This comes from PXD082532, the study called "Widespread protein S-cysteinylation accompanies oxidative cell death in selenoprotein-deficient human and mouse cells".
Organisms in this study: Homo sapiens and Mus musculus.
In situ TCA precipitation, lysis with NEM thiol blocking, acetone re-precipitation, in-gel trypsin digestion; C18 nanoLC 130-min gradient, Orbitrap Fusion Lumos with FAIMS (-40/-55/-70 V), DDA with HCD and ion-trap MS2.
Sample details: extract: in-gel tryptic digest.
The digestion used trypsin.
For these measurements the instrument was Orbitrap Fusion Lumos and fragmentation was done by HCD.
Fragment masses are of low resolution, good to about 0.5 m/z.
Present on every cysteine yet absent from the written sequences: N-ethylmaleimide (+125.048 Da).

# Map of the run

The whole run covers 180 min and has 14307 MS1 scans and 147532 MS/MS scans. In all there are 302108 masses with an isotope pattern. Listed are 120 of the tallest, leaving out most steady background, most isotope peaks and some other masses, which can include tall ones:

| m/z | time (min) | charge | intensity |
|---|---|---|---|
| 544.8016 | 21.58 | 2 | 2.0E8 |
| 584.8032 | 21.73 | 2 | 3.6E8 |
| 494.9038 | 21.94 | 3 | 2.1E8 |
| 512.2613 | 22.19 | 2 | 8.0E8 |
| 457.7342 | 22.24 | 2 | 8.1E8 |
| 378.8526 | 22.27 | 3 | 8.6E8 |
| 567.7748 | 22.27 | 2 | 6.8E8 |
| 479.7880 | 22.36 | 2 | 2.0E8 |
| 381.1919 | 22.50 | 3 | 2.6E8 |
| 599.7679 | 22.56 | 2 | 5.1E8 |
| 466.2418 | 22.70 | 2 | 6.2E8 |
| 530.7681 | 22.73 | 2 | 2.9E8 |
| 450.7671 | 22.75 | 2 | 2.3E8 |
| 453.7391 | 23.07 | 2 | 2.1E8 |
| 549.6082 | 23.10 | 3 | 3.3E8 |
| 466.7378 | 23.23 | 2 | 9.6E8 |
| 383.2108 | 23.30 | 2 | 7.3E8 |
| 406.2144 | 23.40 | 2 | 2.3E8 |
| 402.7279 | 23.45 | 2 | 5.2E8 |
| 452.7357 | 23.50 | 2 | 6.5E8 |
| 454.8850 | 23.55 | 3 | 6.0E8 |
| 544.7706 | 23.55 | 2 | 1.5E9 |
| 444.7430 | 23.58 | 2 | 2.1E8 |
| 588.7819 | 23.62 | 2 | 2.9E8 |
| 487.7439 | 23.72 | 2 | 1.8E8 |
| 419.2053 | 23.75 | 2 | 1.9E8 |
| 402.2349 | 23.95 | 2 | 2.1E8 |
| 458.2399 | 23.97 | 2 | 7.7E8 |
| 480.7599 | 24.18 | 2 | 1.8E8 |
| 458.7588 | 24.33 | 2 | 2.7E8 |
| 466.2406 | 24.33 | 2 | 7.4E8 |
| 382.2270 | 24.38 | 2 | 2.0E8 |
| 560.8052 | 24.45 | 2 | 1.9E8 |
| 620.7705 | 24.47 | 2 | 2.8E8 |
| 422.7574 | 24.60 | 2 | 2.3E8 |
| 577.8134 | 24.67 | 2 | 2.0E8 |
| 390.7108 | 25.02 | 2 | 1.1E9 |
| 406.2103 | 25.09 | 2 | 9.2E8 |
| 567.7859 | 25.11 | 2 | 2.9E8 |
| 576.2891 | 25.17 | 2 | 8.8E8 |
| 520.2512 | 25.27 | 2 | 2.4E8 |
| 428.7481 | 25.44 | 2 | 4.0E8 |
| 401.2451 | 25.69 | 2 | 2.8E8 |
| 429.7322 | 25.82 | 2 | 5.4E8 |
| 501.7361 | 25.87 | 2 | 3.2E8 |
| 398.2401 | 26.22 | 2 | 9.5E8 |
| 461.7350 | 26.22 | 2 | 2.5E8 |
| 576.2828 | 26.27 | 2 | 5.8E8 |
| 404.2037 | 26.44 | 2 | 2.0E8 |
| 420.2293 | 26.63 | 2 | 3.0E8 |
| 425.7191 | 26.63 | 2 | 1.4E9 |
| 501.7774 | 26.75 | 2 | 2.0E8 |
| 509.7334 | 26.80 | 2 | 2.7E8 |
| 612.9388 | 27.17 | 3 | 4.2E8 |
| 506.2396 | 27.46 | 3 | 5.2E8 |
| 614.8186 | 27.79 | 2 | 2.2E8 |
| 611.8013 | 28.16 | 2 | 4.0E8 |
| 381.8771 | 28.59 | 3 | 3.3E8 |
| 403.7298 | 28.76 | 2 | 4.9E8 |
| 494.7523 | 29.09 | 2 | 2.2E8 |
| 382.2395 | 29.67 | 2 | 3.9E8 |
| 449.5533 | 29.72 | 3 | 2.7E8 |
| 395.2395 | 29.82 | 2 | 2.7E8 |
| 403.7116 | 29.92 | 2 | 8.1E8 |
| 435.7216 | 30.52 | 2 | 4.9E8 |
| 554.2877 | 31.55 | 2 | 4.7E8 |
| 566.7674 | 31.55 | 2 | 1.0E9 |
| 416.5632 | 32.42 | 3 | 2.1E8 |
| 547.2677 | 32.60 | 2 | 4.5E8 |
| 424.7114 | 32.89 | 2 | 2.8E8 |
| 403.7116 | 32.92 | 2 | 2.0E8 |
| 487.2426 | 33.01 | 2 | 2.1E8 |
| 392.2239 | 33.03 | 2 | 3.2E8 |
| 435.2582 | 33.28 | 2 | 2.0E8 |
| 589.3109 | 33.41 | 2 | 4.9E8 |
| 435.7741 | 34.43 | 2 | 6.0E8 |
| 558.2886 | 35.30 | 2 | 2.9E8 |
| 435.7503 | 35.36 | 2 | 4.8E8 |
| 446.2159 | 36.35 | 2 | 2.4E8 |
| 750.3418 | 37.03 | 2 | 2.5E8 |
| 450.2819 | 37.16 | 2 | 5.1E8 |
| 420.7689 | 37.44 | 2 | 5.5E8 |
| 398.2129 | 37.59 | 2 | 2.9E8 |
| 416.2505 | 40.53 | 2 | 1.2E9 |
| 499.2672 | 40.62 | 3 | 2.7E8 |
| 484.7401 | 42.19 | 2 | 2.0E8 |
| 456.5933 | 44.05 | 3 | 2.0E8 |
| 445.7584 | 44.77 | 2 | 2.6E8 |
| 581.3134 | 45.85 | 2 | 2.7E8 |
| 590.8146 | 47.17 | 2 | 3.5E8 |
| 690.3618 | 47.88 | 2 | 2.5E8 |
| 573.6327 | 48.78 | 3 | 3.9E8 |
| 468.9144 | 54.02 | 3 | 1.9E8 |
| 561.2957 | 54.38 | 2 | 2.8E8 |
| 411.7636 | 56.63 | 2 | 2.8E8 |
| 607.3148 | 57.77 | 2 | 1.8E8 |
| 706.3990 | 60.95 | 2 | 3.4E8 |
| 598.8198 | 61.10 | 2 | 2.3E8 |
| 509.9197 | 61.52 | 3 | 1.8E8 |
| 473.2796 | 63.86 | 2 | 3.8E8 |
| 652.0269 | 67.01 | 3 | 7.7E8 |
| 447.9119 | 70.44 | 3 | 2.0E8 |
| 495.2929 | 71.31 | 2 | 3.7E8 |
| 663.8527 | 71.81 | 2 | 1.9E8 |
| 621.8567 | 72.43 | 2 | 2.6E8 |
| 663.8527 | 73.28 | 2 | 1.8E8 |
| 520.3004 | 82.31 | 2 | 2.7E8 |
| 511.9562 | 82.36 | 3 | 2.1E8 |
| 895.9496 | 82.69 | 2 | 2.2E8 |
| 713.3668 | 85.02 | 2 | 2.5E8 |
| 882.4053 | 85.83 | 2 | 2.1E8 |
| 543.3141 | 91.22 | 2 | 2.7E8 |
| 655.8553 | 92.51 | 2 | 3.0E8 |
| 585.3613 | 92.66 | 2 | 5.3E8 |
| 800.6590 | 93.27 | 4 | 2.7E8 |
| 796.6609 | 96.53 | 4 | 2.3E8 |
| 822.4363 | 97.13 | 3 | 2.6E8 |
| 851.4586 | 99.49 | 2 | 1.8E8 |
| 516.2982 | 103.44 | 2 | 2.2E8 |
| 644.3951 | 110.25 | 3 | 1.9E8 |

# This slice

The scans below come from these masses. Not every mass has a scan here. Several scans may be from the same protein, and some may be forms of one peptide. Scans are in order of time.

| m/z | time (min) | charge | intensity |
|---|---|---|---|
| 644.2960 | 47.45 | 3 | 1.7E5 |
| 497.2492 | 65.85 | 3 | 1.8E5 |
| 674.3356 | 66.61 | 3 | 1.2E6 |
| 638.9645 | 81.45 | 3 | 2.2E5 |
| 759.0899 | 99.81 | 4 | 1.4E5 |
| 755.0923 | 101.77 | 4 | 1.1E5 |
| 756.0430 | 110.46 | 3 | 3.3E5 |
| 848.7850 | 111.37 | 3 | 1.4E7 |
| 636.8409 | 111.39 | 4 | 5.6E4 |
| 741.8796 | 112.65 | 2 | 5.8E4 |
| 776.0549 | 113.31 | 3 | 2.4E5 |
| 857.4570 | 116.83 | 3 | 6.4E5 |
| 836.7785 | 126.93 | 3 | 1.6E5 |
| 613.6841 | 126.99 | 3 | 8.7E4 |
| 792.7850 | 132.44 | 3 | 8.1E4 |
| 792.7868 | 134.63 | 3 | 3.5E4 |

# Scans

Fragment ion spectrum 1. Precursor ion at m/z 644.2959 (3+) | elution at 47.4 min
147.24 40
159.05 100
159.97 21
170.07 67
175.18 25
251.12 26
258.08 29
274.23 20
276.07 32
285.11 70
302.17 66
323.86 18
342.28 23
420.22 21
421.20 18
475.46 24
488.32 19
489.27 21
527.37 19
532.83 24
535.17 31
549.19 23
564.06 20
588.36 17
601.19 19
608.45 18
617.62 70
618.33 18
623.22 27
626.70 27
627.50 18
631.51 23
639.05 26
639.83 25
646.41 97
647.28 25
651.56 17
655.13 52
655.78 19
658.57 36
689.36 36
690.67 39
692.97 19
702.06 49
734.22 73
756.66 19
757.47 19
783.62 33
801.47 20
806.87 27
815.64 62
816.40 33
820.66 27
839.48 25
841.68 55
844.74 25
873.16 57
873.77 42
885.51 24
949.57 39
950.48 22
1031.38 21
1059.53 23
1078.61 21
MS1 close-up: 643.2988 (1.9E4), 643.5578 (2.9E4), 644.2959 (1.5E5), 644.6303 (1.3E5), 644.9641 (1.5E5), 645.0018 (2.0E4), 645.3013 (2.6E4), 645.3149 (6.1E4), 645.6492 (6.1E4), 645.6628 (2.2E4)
Interpreted peaks: 147.24 (y1), 276.07 (y2), 488.32 (y4), 617.62 (y5), 949.57 (y8), 475.46 (y8^2+), 1078.61 (y9), 655.13 (y11^2+), 690.67 (y12^2+), 734.22 (y13^2+), 815.64 (y14^2+), 873.16 (y15^2+), 302.17 (b2), 623.22 (b5), 274.23 (a2), 159.05 (imm. W), 950.48 (y8 isotope)
Peptide: WDYSATEEGM[+15.9949]KEVLEK
Conf.: very strong
From: Lariat debranching enzyme (DBR1, Q9UK59, Homo sapiens)

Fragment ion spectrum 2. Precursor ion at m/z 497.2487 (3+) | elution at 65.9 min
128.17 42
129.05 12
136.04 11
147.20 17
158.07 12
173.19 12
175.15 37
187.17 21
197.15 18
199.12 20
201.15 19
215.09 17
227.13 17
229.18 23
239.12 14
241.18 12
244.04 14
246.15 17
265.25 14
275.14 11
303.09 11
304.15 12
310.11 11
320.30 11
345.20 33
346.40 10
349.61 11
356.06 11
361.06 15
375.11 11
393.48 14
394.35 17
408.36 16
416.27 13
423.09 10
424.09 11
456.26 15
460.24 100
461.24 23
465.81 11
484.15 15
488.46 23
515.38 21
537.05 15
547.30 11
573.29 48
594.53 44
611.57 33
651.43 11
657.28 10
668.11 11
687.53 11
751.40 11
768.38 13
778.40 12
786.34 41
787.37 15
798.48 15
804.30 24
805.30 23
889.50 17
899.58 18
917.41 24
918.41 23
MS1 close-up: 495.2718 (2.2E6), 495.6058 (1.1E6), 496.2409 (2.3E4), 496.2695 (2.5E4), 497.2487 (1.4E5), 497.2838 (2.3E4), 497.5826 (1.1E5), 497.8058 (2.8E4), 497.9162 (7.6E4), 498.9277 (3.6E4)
Interpreted peaks: 175.15 (y1), 246.15 (y2), 345.20 (y3), 460.24 (y4), 573.29 (y5), 394.35 (y7^2+), 537.05 (y9^2+), 594.53 (y10^2+), 668.11 (y11^2+), 303.09 (b2), 804.30 (b6), 917.41 (b7), 158.07 (y1-NH3), 786.34 (b6-H2O), 128.17 (a1), 275.14 (a2), 461.24 (y4 isotope)
Peptide: [+26.0157]-EM[+15.9949]DRETLIDVAR
Conf.: strong
From: T-complex protein 1 subunit zeta (CCT6A, P40227, Homo sapiens)

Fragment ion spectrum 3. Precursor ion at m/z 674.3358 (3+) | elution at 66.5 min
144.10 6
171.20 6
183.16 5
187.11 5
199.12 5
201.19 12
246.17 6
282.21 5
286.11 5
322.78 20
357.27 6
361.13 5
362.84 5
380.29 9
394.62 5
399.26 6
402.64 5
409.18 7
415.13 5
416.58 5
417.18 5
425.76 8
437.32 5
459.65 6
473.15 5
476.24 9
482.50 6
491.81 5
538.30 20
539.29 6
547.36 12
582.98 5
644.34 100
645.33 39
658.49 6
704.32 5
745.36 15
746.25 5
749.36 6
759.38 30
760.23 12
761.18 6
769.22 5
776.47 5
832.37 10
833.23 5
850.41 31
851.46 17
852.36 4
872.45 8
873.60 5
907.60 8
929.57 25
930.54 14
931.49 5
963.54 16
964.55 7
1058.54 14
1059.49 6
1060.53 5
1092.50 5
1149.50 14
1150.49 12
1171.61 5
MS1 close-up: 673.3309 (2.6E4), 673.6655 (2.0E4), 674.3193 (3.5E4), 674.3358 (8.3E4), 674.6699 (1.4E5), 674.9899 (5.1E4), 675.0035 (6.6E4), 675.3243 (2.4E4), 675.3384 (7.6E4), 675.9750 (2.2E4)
Interpreted peaks: 246.17 (y2), 476.24 (y4), 547.36 (y5), 644.34 (y6), 322.78 (y6^2+), 759.38 (y7), 380.29 (y7^2+), 872.45 (y8), 929.57 (y9), 1058.54 (y10), 1171.61 (y11), 437.32 (b4), 538.30 (b5), 850.41 (b8), 425.76 (b8^2+), 963.54 (b9), 482.50 (b9^2+), 1092.50 (b10), 1149.50 (b11), 357.27 (y3-H2O), 282.21 (b3-H2O), 704.32 (b7-H2O), 832.37 (b8-H2O), 201.19 (a2), 539.29 (b5 isotope), 645.33 (y6 isotope), 760.23 (y7 isotope), 833.23 (b8-H2O isotope), 851.46 (b8 isotope), 873.60 (y8 isotope), 930.54 (y9 isotope), 964.55 (b9 isotope), 1059.49 (y10 isotope), 1150.49 (b11 isotope)
Peptide: DLAHTPSQLEGLDPATEAR
Conf.: very strong
From: Cyclin-K (CCNK, O75909, Homo sapiens)

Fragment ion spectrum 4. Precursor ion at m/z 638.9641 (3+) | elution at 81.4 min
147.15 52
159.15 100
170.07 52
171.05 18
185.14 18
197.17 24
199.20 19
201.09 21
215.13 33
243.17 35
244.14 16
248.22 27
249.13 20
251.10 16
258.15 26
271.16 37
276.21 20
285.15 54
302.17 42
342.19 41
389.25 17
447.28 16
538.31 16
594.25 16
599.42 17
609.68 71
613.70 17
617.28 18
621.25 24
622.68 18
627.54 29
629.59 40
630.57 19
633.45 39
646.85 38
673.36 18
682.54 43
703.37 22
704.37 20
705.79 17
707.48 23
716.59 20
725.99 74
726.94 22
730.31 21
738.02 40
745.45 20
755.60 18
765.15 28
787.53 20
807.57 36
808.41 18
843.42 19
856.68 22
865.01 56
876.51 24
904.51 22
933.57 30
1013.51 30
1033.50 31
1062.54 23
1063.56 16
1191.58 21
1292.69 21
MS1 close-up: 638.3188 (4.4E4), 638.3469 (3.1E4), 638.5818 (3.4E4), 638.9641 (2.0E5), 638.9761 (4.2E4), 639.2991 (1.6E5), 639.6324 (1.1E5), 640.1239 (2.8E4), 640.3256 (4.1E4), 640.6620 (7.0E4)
Relative to scan 1, this peptide measures about 16.00 Da lighter. The peaks in common include scan 1's b2, y1, y2 and y5. Moved by the same mass, divided by the ion's charge: that scan's y8 to 933.57, y9 to 1062.54, y11^2+ to 646.85, y12^2+ to 682.54, y13^2+ to 725.99.
Interpreted peaks: 147.15 (y1), 276.21 (y2), 389.25 (y3), 617.28 (y5), 745.45 (y6), 876.51 (y7), 933.57 (y8), 1062.54 (y9), 1191.58 (y10), 1292.69 (y11), 646.85 (y11^2+), 682.54 (y12^2+), 725.99 (y13^2+), 807.57 (y14^2+), 865.01 (y15^2+), 302.17 (b2), 258.15 (y2-H2O), 599.42 (y5-H2O), 447.28 (b3-H2O), 159.15 (imm. W), 1063.56 (y9 isotope)
Peptide: WDYSATEEGMKEVLEK
Conf.: very strong
From: Lariat debranching enzyme (DBR1, Q9UK59, Homo sapiens)

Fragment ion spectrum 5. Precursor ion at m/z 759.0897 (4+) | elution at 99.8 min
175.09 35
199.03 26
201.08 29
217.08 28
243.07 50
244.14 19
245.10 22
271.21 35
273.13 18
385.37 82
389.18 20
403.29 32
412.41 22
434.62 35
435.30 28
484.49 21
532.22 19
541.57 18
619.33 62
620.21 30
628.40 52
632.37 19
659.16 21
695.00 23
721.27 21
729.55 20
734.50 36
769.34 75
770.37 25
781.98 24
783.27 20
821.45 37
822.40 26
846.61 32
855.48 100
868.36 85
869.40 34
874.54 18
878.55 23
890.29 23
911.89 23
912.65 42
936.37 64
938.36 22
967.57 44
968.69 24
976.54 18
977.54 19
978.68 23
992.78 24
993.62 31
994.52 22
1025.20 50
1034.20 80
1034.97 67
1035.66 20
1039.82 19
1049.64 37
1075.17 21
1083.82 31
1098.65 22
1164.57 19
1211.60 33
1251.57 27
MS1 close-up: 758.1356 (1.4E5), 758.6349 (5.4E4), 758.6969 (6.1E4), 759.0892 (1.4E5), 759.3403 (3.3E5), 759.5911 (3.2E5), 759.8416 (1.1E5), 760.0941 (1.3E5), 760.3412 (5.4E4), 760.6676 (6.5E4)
Interpreted peaks: 175.09 (y1), 403.29 (y3), 532.22 (y4), 619.33 (y5), 734.50 (y6), 821.45 (y7), 936.37 (y8), 1164.57 (y10), 1251.57 (y11), 695.00 (y12^2+), 781.98 (y14^2+), 855.48 (y15^2+), 911.89 (y16^2+), 976.54 (y17^2+), 1034.20 (y18^2+), 1083.82 (y19^2+), 769.34 (b7), 385.37 (b7^2+), 868.36 (b8), 967.57 (b9), 484.49 (b9^2+), 1211.60 (b11), 273.13 (y2-NH3), 729.55 (y13-H2O^2+), 1049.64 (b19^2+ or y9), 620.21 (y5 isotope), 770.37 (b7 isotope), 869.40 (b8 isotope), 968.69 (b9 isotope)
Peptide: DLGHAQM[+15.9949]VVDELFSSHSDLDSDSELDR
Conf.: very strong
From: Nuclear pore complex protein Nup133 (NUP133, Q8WUM0, Homo sapiens)

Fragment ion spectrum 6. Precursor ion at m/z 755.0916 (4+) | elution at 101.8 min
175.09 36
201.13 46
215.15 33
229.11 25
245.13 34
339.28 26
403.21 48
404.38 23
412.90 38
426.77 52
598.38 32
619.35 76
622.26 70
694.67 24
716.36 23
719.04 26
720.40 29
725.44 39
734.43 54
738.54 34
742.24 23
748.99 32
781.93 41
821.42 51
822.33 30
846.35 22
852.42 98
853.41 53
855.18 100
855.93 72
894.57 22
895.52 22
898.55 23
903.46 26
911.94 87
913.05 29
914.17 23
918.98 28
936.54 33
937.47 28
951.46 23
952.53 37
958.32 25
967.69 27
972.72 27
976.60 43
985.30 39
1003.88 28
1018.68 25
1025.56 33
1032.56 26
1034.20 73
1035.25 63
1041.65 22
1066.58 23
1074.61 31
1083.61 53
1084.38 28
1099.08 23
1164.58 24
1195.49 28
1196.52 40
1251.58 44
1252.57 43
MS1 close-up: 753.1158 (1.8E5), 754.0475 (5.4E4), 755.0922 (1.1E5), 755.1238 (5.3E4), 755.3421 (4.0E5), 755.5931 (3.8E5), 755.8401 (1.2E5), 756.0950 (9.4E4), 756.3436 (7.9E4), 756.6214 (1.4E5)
Against scan 5, this peptide measures about 15.99 Da lighter. The peaks in common include scan 5's y8, y10, y11, y14^2+, y16^2+, y17^2+, y18^2+ and y19^2+. Shifted by that mass: scan 5's b8 to 852.42, b9 to 951.46, b11 to 1195.49.
Interpreted peaks: 175.09 (y1), 403.21 (y3), 619.35 (y5), 734.43 (y6), 821.42 (y7), 936.54 (y8), 1164.58 (y10), 1251.58 (y11), 738.54 (y13^2+), 781.93 (y14^2+), 911.94 (y16^2+), 976.60 (y17^2+), 1034.20 (y18^2+), 1083.61 (y19^2+), 229.11 (b2), 622.26 (b6), 852.42 (b8), 426.77 (b8^2+), 951.46 (b9), 1066.58 (b10), 1195.49 (b11), 598.38 (b11^2+), 985.30 (b18^2+), 1041.65 (b19^2+), 1099.08 (b20^2+), 716.36 (y6-H2O), 846.35 (y15-H2O^2+), 967.69 (y17-H2O^2+), 201.13 (a2), 694.67 (b19^3+ or y12^2+), 1032.56 (b19-H2O^2+ or y9-NH3), 822.33 (y7 isotope), 853.41 (b8 isotope), 1252.57 (y11 isotope)
Peptide: DLGHAQMVVDELFSSHSDLDSDSELDR
Conf.: very strong
From: Nuclear pore complex protein Nup133 (NUP133, Q8WUM0, Homo sapiens)

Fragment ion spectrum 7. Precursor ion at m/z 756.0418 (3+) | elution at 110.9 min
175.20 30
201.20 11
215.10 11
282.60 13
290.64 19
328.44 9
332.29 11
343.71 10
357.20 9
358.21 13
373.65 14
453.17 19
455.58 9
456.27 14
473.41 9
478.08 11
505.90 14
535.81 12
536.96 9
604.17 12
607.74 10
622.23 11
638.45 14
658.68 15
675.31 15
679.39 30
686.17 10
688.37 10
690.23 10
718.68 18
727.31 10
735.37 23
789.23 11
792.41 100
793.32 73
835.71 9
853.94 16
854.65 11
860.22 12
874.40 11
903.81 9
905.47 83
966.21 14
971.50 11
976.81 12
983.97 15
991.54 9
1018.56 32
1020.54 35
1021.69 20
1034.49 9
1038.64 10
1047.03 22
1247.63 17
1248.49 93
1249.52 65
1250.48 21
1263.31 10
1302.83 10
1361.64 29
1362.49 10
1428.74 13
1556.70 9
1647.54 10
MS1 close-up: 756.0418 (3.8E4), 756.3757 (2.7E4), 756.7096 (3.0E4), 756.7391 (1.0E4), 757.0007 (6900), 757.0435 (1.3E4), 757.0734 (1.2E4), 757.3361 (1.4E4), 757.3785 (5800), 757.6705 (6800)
Interpreted peaks: 175.20 (y1), 473.41 (y4), 735.37 (y6), 1020.54 (y8), 1248.49 (y9), 1361.64 (y10), 282.60 (b6^2+), 679.39 (b7), 905.47 (b9), 453.17 (b9^2+), 1018.56 (b10), 456.27 (y4-NH3), 792.41 (y7 or b8), 1021.69 (y8 isotope), 1249.52 (y9 isotope), 1362.49 (y10 isotope)
Peptide: RGPGPVDLLLCCGDFQAVR
Conf.: very strong
From: Lariat debranching enzyme (DBR1, Q9UK59, Homo sapiens)

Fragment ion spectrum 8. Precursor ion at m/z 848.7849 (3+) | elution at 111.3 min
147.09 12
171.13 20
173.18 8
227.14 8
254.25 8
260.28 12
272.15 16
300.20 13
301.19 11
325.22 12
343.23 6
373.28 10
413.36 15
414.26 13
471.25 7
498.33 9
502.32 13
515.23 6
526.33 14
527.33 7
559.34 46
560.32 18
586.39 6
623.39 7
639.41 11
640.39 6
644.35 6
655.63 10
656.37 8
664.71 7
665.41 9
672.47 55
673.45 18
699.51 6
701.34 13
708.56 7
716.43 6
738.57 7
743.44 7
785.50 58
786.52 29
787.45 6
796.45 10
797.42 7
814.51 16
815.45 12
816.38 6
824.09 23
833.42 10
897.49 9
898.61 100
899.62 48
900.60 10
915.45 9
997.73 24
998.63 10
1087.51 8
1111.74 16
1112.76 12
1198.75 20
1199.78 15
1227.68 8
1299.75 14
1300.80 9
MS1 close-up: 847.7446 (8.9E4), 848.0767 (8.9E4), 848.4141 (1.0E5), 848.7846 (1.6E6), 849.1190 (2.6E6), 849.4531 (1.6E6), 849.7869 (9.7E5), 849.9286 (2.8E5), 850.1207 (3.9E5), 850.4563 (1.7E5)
Interpreted peaks: 147.09 (y1), 260.28 (y2), 373.28 (y3), 502.32 (y4), 559.34 (y5), 672.47 (y6), 785.50 (y7), 898.61 (y8), 997.73 (y9), 1111.74 (y10), 1198.75 (y11), 1299.75 (y12), 171.13 (b2), 272.15 (b3), 343.23 (b4), 471.25 (b5), 586.39 (b6), 701.34 (b7), 814.51 (b8), 915.45 (b9), 1087.51 (b11), 623.39 (b13^2+), 824.09 (b17^2+), 254.25 (b3-H2O), 325.22 (b4-H2O), 796.45 (b8-H2O), 897.49 (b9-H2O), 708.56 (b15-H2O^2+), 560.32 (y5 isotope), 673.45 (y6 isotope), 786.52 (y7 isotope), 899.62 (y8 isotope), 998.63 (y9 isotope), 1112.76 (y10 isotope), 1300.80 (y12 isotope)
Peptide: VATAQDDITGDGTTSNVLIIGELLK
Conf.: very strong
From: T-complex protein 1 subunit zeta (CCT6A, P40227, Homo sapiens)

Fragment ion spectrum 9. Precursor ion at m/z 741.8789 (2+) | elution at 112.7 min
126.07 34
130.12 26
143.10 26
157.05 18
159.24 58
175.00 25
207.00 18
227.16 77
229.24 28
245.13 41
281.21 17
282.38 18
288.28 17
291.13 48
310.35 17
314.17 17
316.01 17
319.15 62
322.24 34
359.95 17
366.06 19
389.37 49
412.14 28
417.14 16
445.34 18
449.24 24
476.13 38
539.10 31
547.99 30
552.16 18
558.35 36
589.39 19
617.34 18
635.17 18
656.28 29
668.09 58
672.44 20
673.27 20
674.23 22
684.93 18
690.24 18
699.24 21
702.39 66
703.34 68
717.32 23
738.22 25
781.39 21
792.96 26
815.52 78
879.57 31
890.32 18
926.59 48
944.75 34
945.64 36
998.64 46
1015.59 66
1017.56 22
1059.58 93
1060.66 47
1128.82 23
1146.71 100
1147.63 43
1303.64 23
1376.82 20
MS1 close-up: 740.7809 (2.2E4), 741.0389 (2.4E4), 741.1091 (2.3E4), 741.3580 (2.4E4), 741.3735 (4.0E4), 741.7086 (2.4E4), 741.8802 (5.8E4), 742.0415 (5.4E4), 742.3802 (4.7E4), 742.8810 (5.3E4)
Interpreted peaks: 175.00 (y1), 389.37 (y3), 476.13 (y4), 589.39 (y5), 702.39 (y6), 815.52 (y7), 944.75 (y8), 1059.58 (y9), 1146.71 (y10), 539.10 (b4), 668.09 (b5), 781.39 (b6), 157.05 (y1-H2O), 319.15 (b2-H2O), 1060.66 (y9 isotope), 1147.63 (y10 isotope)
Peptide: [+42.0106]-M[+15.9949]FSDEILLSLTR
Conf.: moderate
From: Protein O-glucosyltransferase 3 (POGLUT3, Q7Z4H8, Homo sapiens), if the peptide is right

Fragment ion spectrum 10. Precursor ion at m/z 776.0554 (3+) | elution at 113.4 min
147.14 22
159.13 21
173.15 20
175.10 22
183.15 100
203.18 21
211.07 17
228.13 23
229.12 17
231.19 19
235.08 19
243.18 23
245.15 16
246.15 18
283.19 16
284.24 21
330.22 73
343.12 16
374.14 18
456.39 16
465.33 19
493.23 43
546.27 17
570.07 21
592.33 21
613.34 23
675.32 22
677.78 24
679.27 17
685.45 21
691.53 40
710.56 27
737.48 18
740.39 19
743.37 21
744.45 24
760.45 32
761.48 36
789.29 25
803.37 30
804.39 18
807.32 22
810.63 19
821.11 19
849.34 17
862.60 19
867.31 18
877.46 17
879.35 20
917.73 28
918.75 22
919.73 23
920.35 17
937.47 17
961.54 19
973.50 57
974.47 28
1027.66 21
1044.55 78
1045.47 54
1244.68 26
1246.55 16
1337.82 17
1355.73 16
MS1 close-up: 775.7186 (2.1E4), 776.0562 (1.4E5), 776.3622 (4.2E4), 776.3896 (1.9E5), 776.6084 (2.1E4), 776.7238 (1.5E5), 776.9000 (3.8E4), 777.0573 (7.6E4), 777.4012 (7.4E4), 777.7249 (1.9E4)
Interpreted peaks: 147.14 (y1), 284.24 (y2), 803.37 (y6), 973.50 (y8), 1044.55 (y9), 1244.68 (y11), 760.45 (y13^2+), 917.73 (y16^2+), 183.15 (b2), 330.22 (b3), 493.23 (b4), 592.33 (b5), 807.32 (b7), 1355.73 (y12-NH3), 937.47 (b8-NH3), 804.39 (y6 isotope), 974.47 (y8 isotope), 1045.47 (y9 isotope)
Peptide: [+26.0157]-VGFYVNTFQSIAGLEENFHK
Conf.: strong
From: Myc box-dependent-interacting protein 1 (BIN1, O00499, Homo sapiens)

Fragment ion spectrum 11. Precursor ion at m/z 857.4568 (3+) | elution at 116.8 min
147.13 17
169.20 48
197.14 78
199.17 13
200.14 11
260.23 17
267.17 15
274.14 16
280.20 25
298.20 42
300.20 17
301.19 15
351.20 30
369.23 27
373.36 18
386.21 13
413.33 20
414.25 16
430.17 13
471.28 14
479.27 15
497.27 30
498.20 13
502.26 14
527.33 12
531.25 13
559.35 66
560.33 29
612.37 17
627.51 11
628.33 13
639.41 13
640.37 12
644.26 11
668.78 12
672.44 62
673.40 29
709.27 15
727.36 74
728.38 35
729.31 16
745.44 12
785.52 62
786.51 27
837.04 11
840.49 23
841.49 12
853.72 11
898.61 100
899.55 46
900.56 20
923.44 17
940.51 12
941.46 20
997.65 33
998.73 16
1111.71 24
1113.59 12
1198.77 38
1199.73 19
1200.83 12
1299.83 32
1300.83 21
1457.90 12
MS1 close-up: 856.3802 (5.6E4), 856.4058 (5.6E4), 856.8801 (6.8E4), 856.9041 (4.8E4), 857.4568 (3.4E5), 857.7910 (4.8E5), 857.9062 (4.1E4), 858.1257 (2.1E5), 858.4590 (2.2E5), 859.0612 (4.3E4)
Relative to scan 8, this peptide measures about 26.02 Da heavier. Shared peaks include scan 8's y5, y6, y7, y8, y9, y10, y11 and y12. Moved by the same mass: that scan's b2 to 197.14, b3 to 298.20, b4 to 369.23, b5 to 497.27, b6 to 612.37.
Interpreted peaks: 147.13 (y1), 260.23 (y2), 373.36 (y3), 502.26 (y4), 559.35 (y5), 672.44 (y6), 785.52 (y7), 898.61 (y8), 997.65 (y9), 1111.71 (y10), 1198.77 (y11), 1299.83 (y12), 1457.90 (y14), 197.14 (b2), 298.20 (b3), 369.23 (b4), 497.27 (b5), 612.37 (b6), 727.36 (b7), 840.49 (b8), 941.46 (b9), 471.28 (b9^2+), 1113.59 (b11), 837.04 (b17^2+), 351.20 (b4-H2O), 479.27 (b5-H2O), 709.27 (b7-H2O), 923.44 (b9-H2O), 627.51 (b13-H2O^2+), 169.20 (a2), 280.20 (b3-H2O or y5^2+), 498.20 (b5 isotope), 560.33 (y5 isotope), 673.40 (y6 isotope), 728.38 (b7 isotope), 786.51 (y7 isotope), 841.49 (b8 isotope), 899.55 (y8 isotope), 998.73 (y9 isotope), 1199.73 (y11 isotope), 1300.83 (y12 isotope)
Peptide: [+26.0157]-VATAQDDITGDGTTSNVLIIGELLK
Conf.: strong
From: T-complex protein 1 subunit zeta (CCT6A, P40227, Homo sapiens)

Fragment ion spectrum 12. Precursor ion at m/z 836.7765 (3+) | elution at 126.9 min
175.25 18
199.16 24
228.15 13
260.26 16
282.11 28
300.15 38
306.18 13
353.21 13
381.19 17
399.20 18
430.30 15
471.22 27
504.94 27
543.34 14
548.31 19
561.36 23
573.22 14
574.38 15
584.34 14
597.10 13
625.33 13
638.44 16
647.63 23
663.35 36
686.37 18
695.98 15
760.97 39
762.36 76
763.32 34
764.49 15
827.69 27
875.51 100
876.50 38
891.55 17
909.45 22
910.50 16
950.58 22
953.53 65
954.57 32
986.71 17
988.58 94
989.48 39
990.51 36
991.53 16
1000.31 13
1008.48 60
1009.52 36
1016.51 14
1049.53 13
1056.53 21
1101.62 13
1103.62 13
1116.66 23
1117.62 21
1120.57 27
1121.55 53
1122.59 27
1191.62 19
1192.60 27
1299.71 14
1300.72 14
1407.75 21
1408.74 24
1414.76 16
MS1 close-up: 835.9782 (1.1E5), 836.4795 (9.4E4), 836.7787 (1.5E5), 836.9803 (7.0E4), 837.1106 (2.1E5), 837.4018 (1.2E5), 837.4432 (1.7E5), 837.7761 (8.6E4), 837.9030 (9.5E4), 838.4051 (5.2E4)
Interpreted peaks: 175.25 (y1), 306.18 (y2), 548.31 (y4), 663.35 (y5), 762.36 (y6), 875.51 (y7), 988.58 (y8), 1101.62 (y9), 909.45 (b7), 504.94 (b8^2+), 1121.55 (b9), 561.36 (b9^2+), 1192.60 (b10), 597.10 (b10^2+), 647.63 (b11^2+), 1407.75 (b12), 760.97 (b13^2+), 1299.71 (y11-NH3), 1103.62 (b9-H2O), 638.44 (b11-H2O^2+), 1008.48 (b8 or y17^2+), 763.32 (y6 isotope), 876.50 (y7 isotope), 910.50 (b7 isotope), 989.48 (y8 isotope), 1122.59 (b9 isotope), 1300.72 (y11-NH3 isotope)
Peptide: Q[+0.9840]LLHSCTVIATNILLVDEIMR
Conf.: strong
From: T-complex protein 1 subunit zeta (CCT6A, P40227, Homo sapiens) (or a close relative)

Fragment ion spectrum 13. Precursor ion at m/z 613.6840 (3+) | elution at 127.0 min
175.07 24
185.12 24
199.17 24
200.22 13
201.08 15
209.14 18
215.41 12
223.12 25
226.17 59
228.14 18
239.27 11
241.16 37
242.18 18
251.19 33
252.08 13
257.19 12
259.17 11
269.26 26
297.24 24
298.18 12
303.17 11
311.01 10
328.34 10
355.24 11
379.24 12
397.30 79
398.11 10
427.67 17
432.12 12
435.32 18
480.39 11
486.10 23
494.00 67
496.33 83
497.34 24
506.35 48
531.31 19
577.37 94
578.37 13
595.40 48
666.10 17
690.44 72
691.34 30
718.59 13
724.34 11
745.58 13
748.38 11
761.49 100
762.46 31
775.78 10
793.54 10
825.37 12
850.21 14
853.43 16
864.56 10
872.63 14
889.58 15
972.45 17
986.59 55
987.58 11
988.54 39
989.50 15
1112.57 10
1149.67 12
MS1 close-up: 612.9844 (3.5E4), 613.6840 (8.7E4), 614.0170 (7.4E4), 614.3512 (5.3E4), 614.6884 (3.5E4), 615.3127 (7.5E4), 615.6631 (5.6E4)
Interpreted peaks: 175.07 (y1), 435.32 (y3), 506.35 (y4), 577.37 (y5), 690.44 (y6), 761.49 (y7), 889.58 (y8), 986.59 (y9), 494.00 (y9^2+), 269.26 (b2), 397.30 (b3), 496.33 (b4), 595.40 (b5), 724.34 (b6), 853.43 (b7), 1149.67 (b10), 251.19 (b2-H2O), 379.24 (b3-H2O), 241.16 (a2), 398.11 (b3 isotope), 497.34 (b4 isotope), 691.34 (y6 isotope), 762.46 (y7 isotope), 987.58 (y9 isotope)
Peptide: [+42.0106]-LLQVVEEPQALAAFLR
Conf.: strong
From: Glutamate-rich WD repeat-containing protein 1 (GRWD1, Q9BQ67, Homo sapiens)

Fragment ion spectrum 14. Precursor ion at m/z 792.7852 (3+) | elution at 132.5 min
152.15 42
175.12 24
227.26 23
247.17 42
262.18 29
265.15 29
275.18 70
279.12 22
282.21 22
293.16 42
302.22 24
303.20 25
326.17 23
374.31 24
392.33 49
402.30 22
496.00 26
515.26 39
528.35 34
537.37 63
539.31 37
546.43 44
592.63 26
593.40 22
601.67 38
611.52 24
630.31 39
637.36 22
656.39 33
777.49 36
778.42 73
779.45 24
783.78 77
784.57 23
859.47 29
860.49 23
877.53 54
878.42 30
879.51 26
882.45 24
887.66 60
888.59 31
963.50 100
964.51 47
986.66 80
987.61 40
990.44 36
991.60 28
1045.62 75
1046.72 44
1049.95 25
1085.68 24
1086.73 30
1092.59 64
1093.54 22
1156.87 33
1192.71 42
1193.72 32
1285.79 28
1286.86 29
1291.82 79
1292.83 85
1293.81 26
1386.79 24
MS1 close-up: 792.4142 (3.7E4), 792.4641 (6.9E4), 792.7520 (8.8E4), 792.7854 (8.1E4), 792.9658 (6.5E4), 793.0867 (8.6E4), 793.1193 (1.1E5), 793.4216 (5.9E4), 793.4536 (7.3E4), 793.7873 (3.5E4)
Interpreted peaks: 275.18 (y2), 887.66 (y8), 986.66 (y9), 1085.68 (y10), 1156.87 (y11), 1285.79 (y12), 1386.79 (y13), 1049.95 (y20^2+), 279.12 (b2), 778.42 (b7), 877.53 (b8), 990.44 (b9), 496.00 (b9^2+), 546.43 (b10^2+), 1291.82 (b12), 262.18 (b2-NH3), 859.47 (b8-H2O), 637.36 (b12-H2O^2+), 779.45 (b7 isotope), 878.42 (b8 isotope), 888.59 (y8 isotope), 987.61 (y9 isotope), 991.60 (b9 isotope)
Peptide: [+42.0106]-VHAELADVLTEAVVDSILAIKK
Conf.: weak
From: T-complex protein 1 subunit zeta (CCT6A, P40227, Homo sapiens), if the peptide is right

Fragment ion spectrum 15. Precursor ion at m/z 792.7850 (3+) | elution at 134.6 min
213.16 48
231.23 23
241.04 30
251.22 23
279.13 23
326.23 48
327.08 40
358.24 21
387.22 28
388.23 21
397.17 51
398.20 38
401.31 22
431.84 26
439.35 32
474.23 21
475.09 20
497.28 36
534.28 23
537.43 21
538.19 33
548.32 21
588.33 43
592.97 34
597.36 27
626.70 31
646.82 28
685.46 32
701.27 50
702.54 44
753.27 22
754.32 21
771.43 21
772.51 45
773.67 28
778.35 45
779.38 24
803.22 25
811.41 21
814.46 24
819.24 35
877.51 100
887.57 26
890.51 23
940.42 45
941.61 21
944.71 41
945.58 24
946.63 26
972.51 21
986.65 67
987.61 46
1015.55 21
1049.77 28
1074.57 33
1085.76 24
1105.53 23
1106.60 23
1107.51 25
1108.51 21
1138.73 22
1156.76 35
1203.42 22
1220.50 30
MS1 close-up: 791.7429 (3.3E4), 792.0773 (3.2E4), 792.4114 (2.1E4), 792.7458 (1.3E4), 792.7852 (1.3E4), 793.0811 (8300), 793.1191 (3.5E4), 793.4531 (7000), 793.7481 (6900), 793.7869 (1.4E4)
Interpreted peaks: 388.23 (y3), 685.46 (y6), 772.51 (y7), 887.57 (y8), 986.65 (y9), 1085.76 (y10), 1156.76 (y11), 1049.77 (y20^2+), 279.13 (b2), 778.35 (b7), 877.51 (b8), 439.35 (b8^2+), 1220.50 (b11), 646.82 (b12^2+), 803.22 (b15^2+), 1138.73 (y11-H2O), 972.51 (b9-H2O), 251.22 (a2), 773.67 (y7 isotope), 779.38 (b7 isotope), 987.61 (y9 isotope)
Peptide: [+42.0106]-VHAELADVLTEAVVDSILAIKK
Conf.: very weak
From: T-complex protein 1 subunit zeta (CCT6A, P40227, Homo sapiens), if the peptide is right

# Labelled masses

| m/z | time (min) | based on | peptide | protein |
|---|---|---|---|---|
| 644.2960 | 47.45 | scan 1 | WDYSATEEGM[+15.9949]KEVLEK | DBR1 |
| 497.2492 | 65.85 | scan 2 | [+26.0157]-EM[+15.9949]DRETLIDVAR | CCT6A |
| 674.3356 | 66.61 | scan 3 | DLAHTPSQLEGLDPATEAR | CCNK |
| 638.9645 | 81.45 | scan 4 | WDYSATEEGMKEVLEK | DBR1 |
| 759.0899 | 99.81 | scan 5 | DLGHAQM[+15.9949]VVDELFSSHSDLDSDSELDR | NUP133 |
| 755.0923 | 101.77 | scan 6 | DLGHAQMVVDELFSSHSDLDSDSELDR | NUP133 |
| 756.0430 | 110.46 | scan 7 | RGPGPVDLLLCCGDFQAVR | DBR1 |
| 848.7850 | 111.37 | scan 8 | VATAQDDITGDGTTSNVLIIGELLK | CCT6A |
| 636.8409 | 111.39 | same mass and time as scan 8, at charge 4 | VATAQDDITGDGTTSNVLIIGELLK | CCT6A |
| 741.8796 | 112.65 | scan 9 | [+42.0106]-M[+15.9949]FSDEILLSLTR (uncertain) | POGLUT3, if the peptide is right |
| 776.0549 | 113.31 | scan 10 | [+26.0157]-VGFYVNTFQSIAGLEENFHK | BIN1 |
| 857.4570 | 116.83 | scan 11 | [+26.0157]-VATAQDDITGDGTTSNVLIIGELLK | CCT6A |
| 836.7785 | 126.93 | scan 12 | Q[+0.9840]LLHSCTVIATNILLVDEIMR | CCT6A (or a close relative) |
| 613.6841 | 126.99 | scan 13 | [+42.0106]-LLQVVEEPQALAAFLR | GRWD1 |
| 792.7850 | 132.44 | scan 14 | [+42.0106]-VHAELADVLTEAVVDSILAIKK (uncertain) | CCT6A, if the peptide is right |
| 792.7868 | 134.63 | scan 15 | [+42.0106]-VHAELADVLTEAVVDSILAIKK (only a guess) | CCT6A, if the peptide is right |

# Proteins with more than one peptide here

- Scans 1, 4 and 7: 2 peptides of Lariat debranching enzyme (DBR1, Q9UK59, Homo sapiens). These scans cover residues 26-44 and 315-330 of its 544 residues.
- Scans 2, 8, 11 and 12: 3 peptides of T-complex protein 1 subunit zeta (CCT6A, P40227, Homo sapiens). These scans cover residues 80-104, 142-153 and 503-523 of its 531 residues. 1 of the peptides could also come from a close relative. Scans 14 and 15 may belong here too.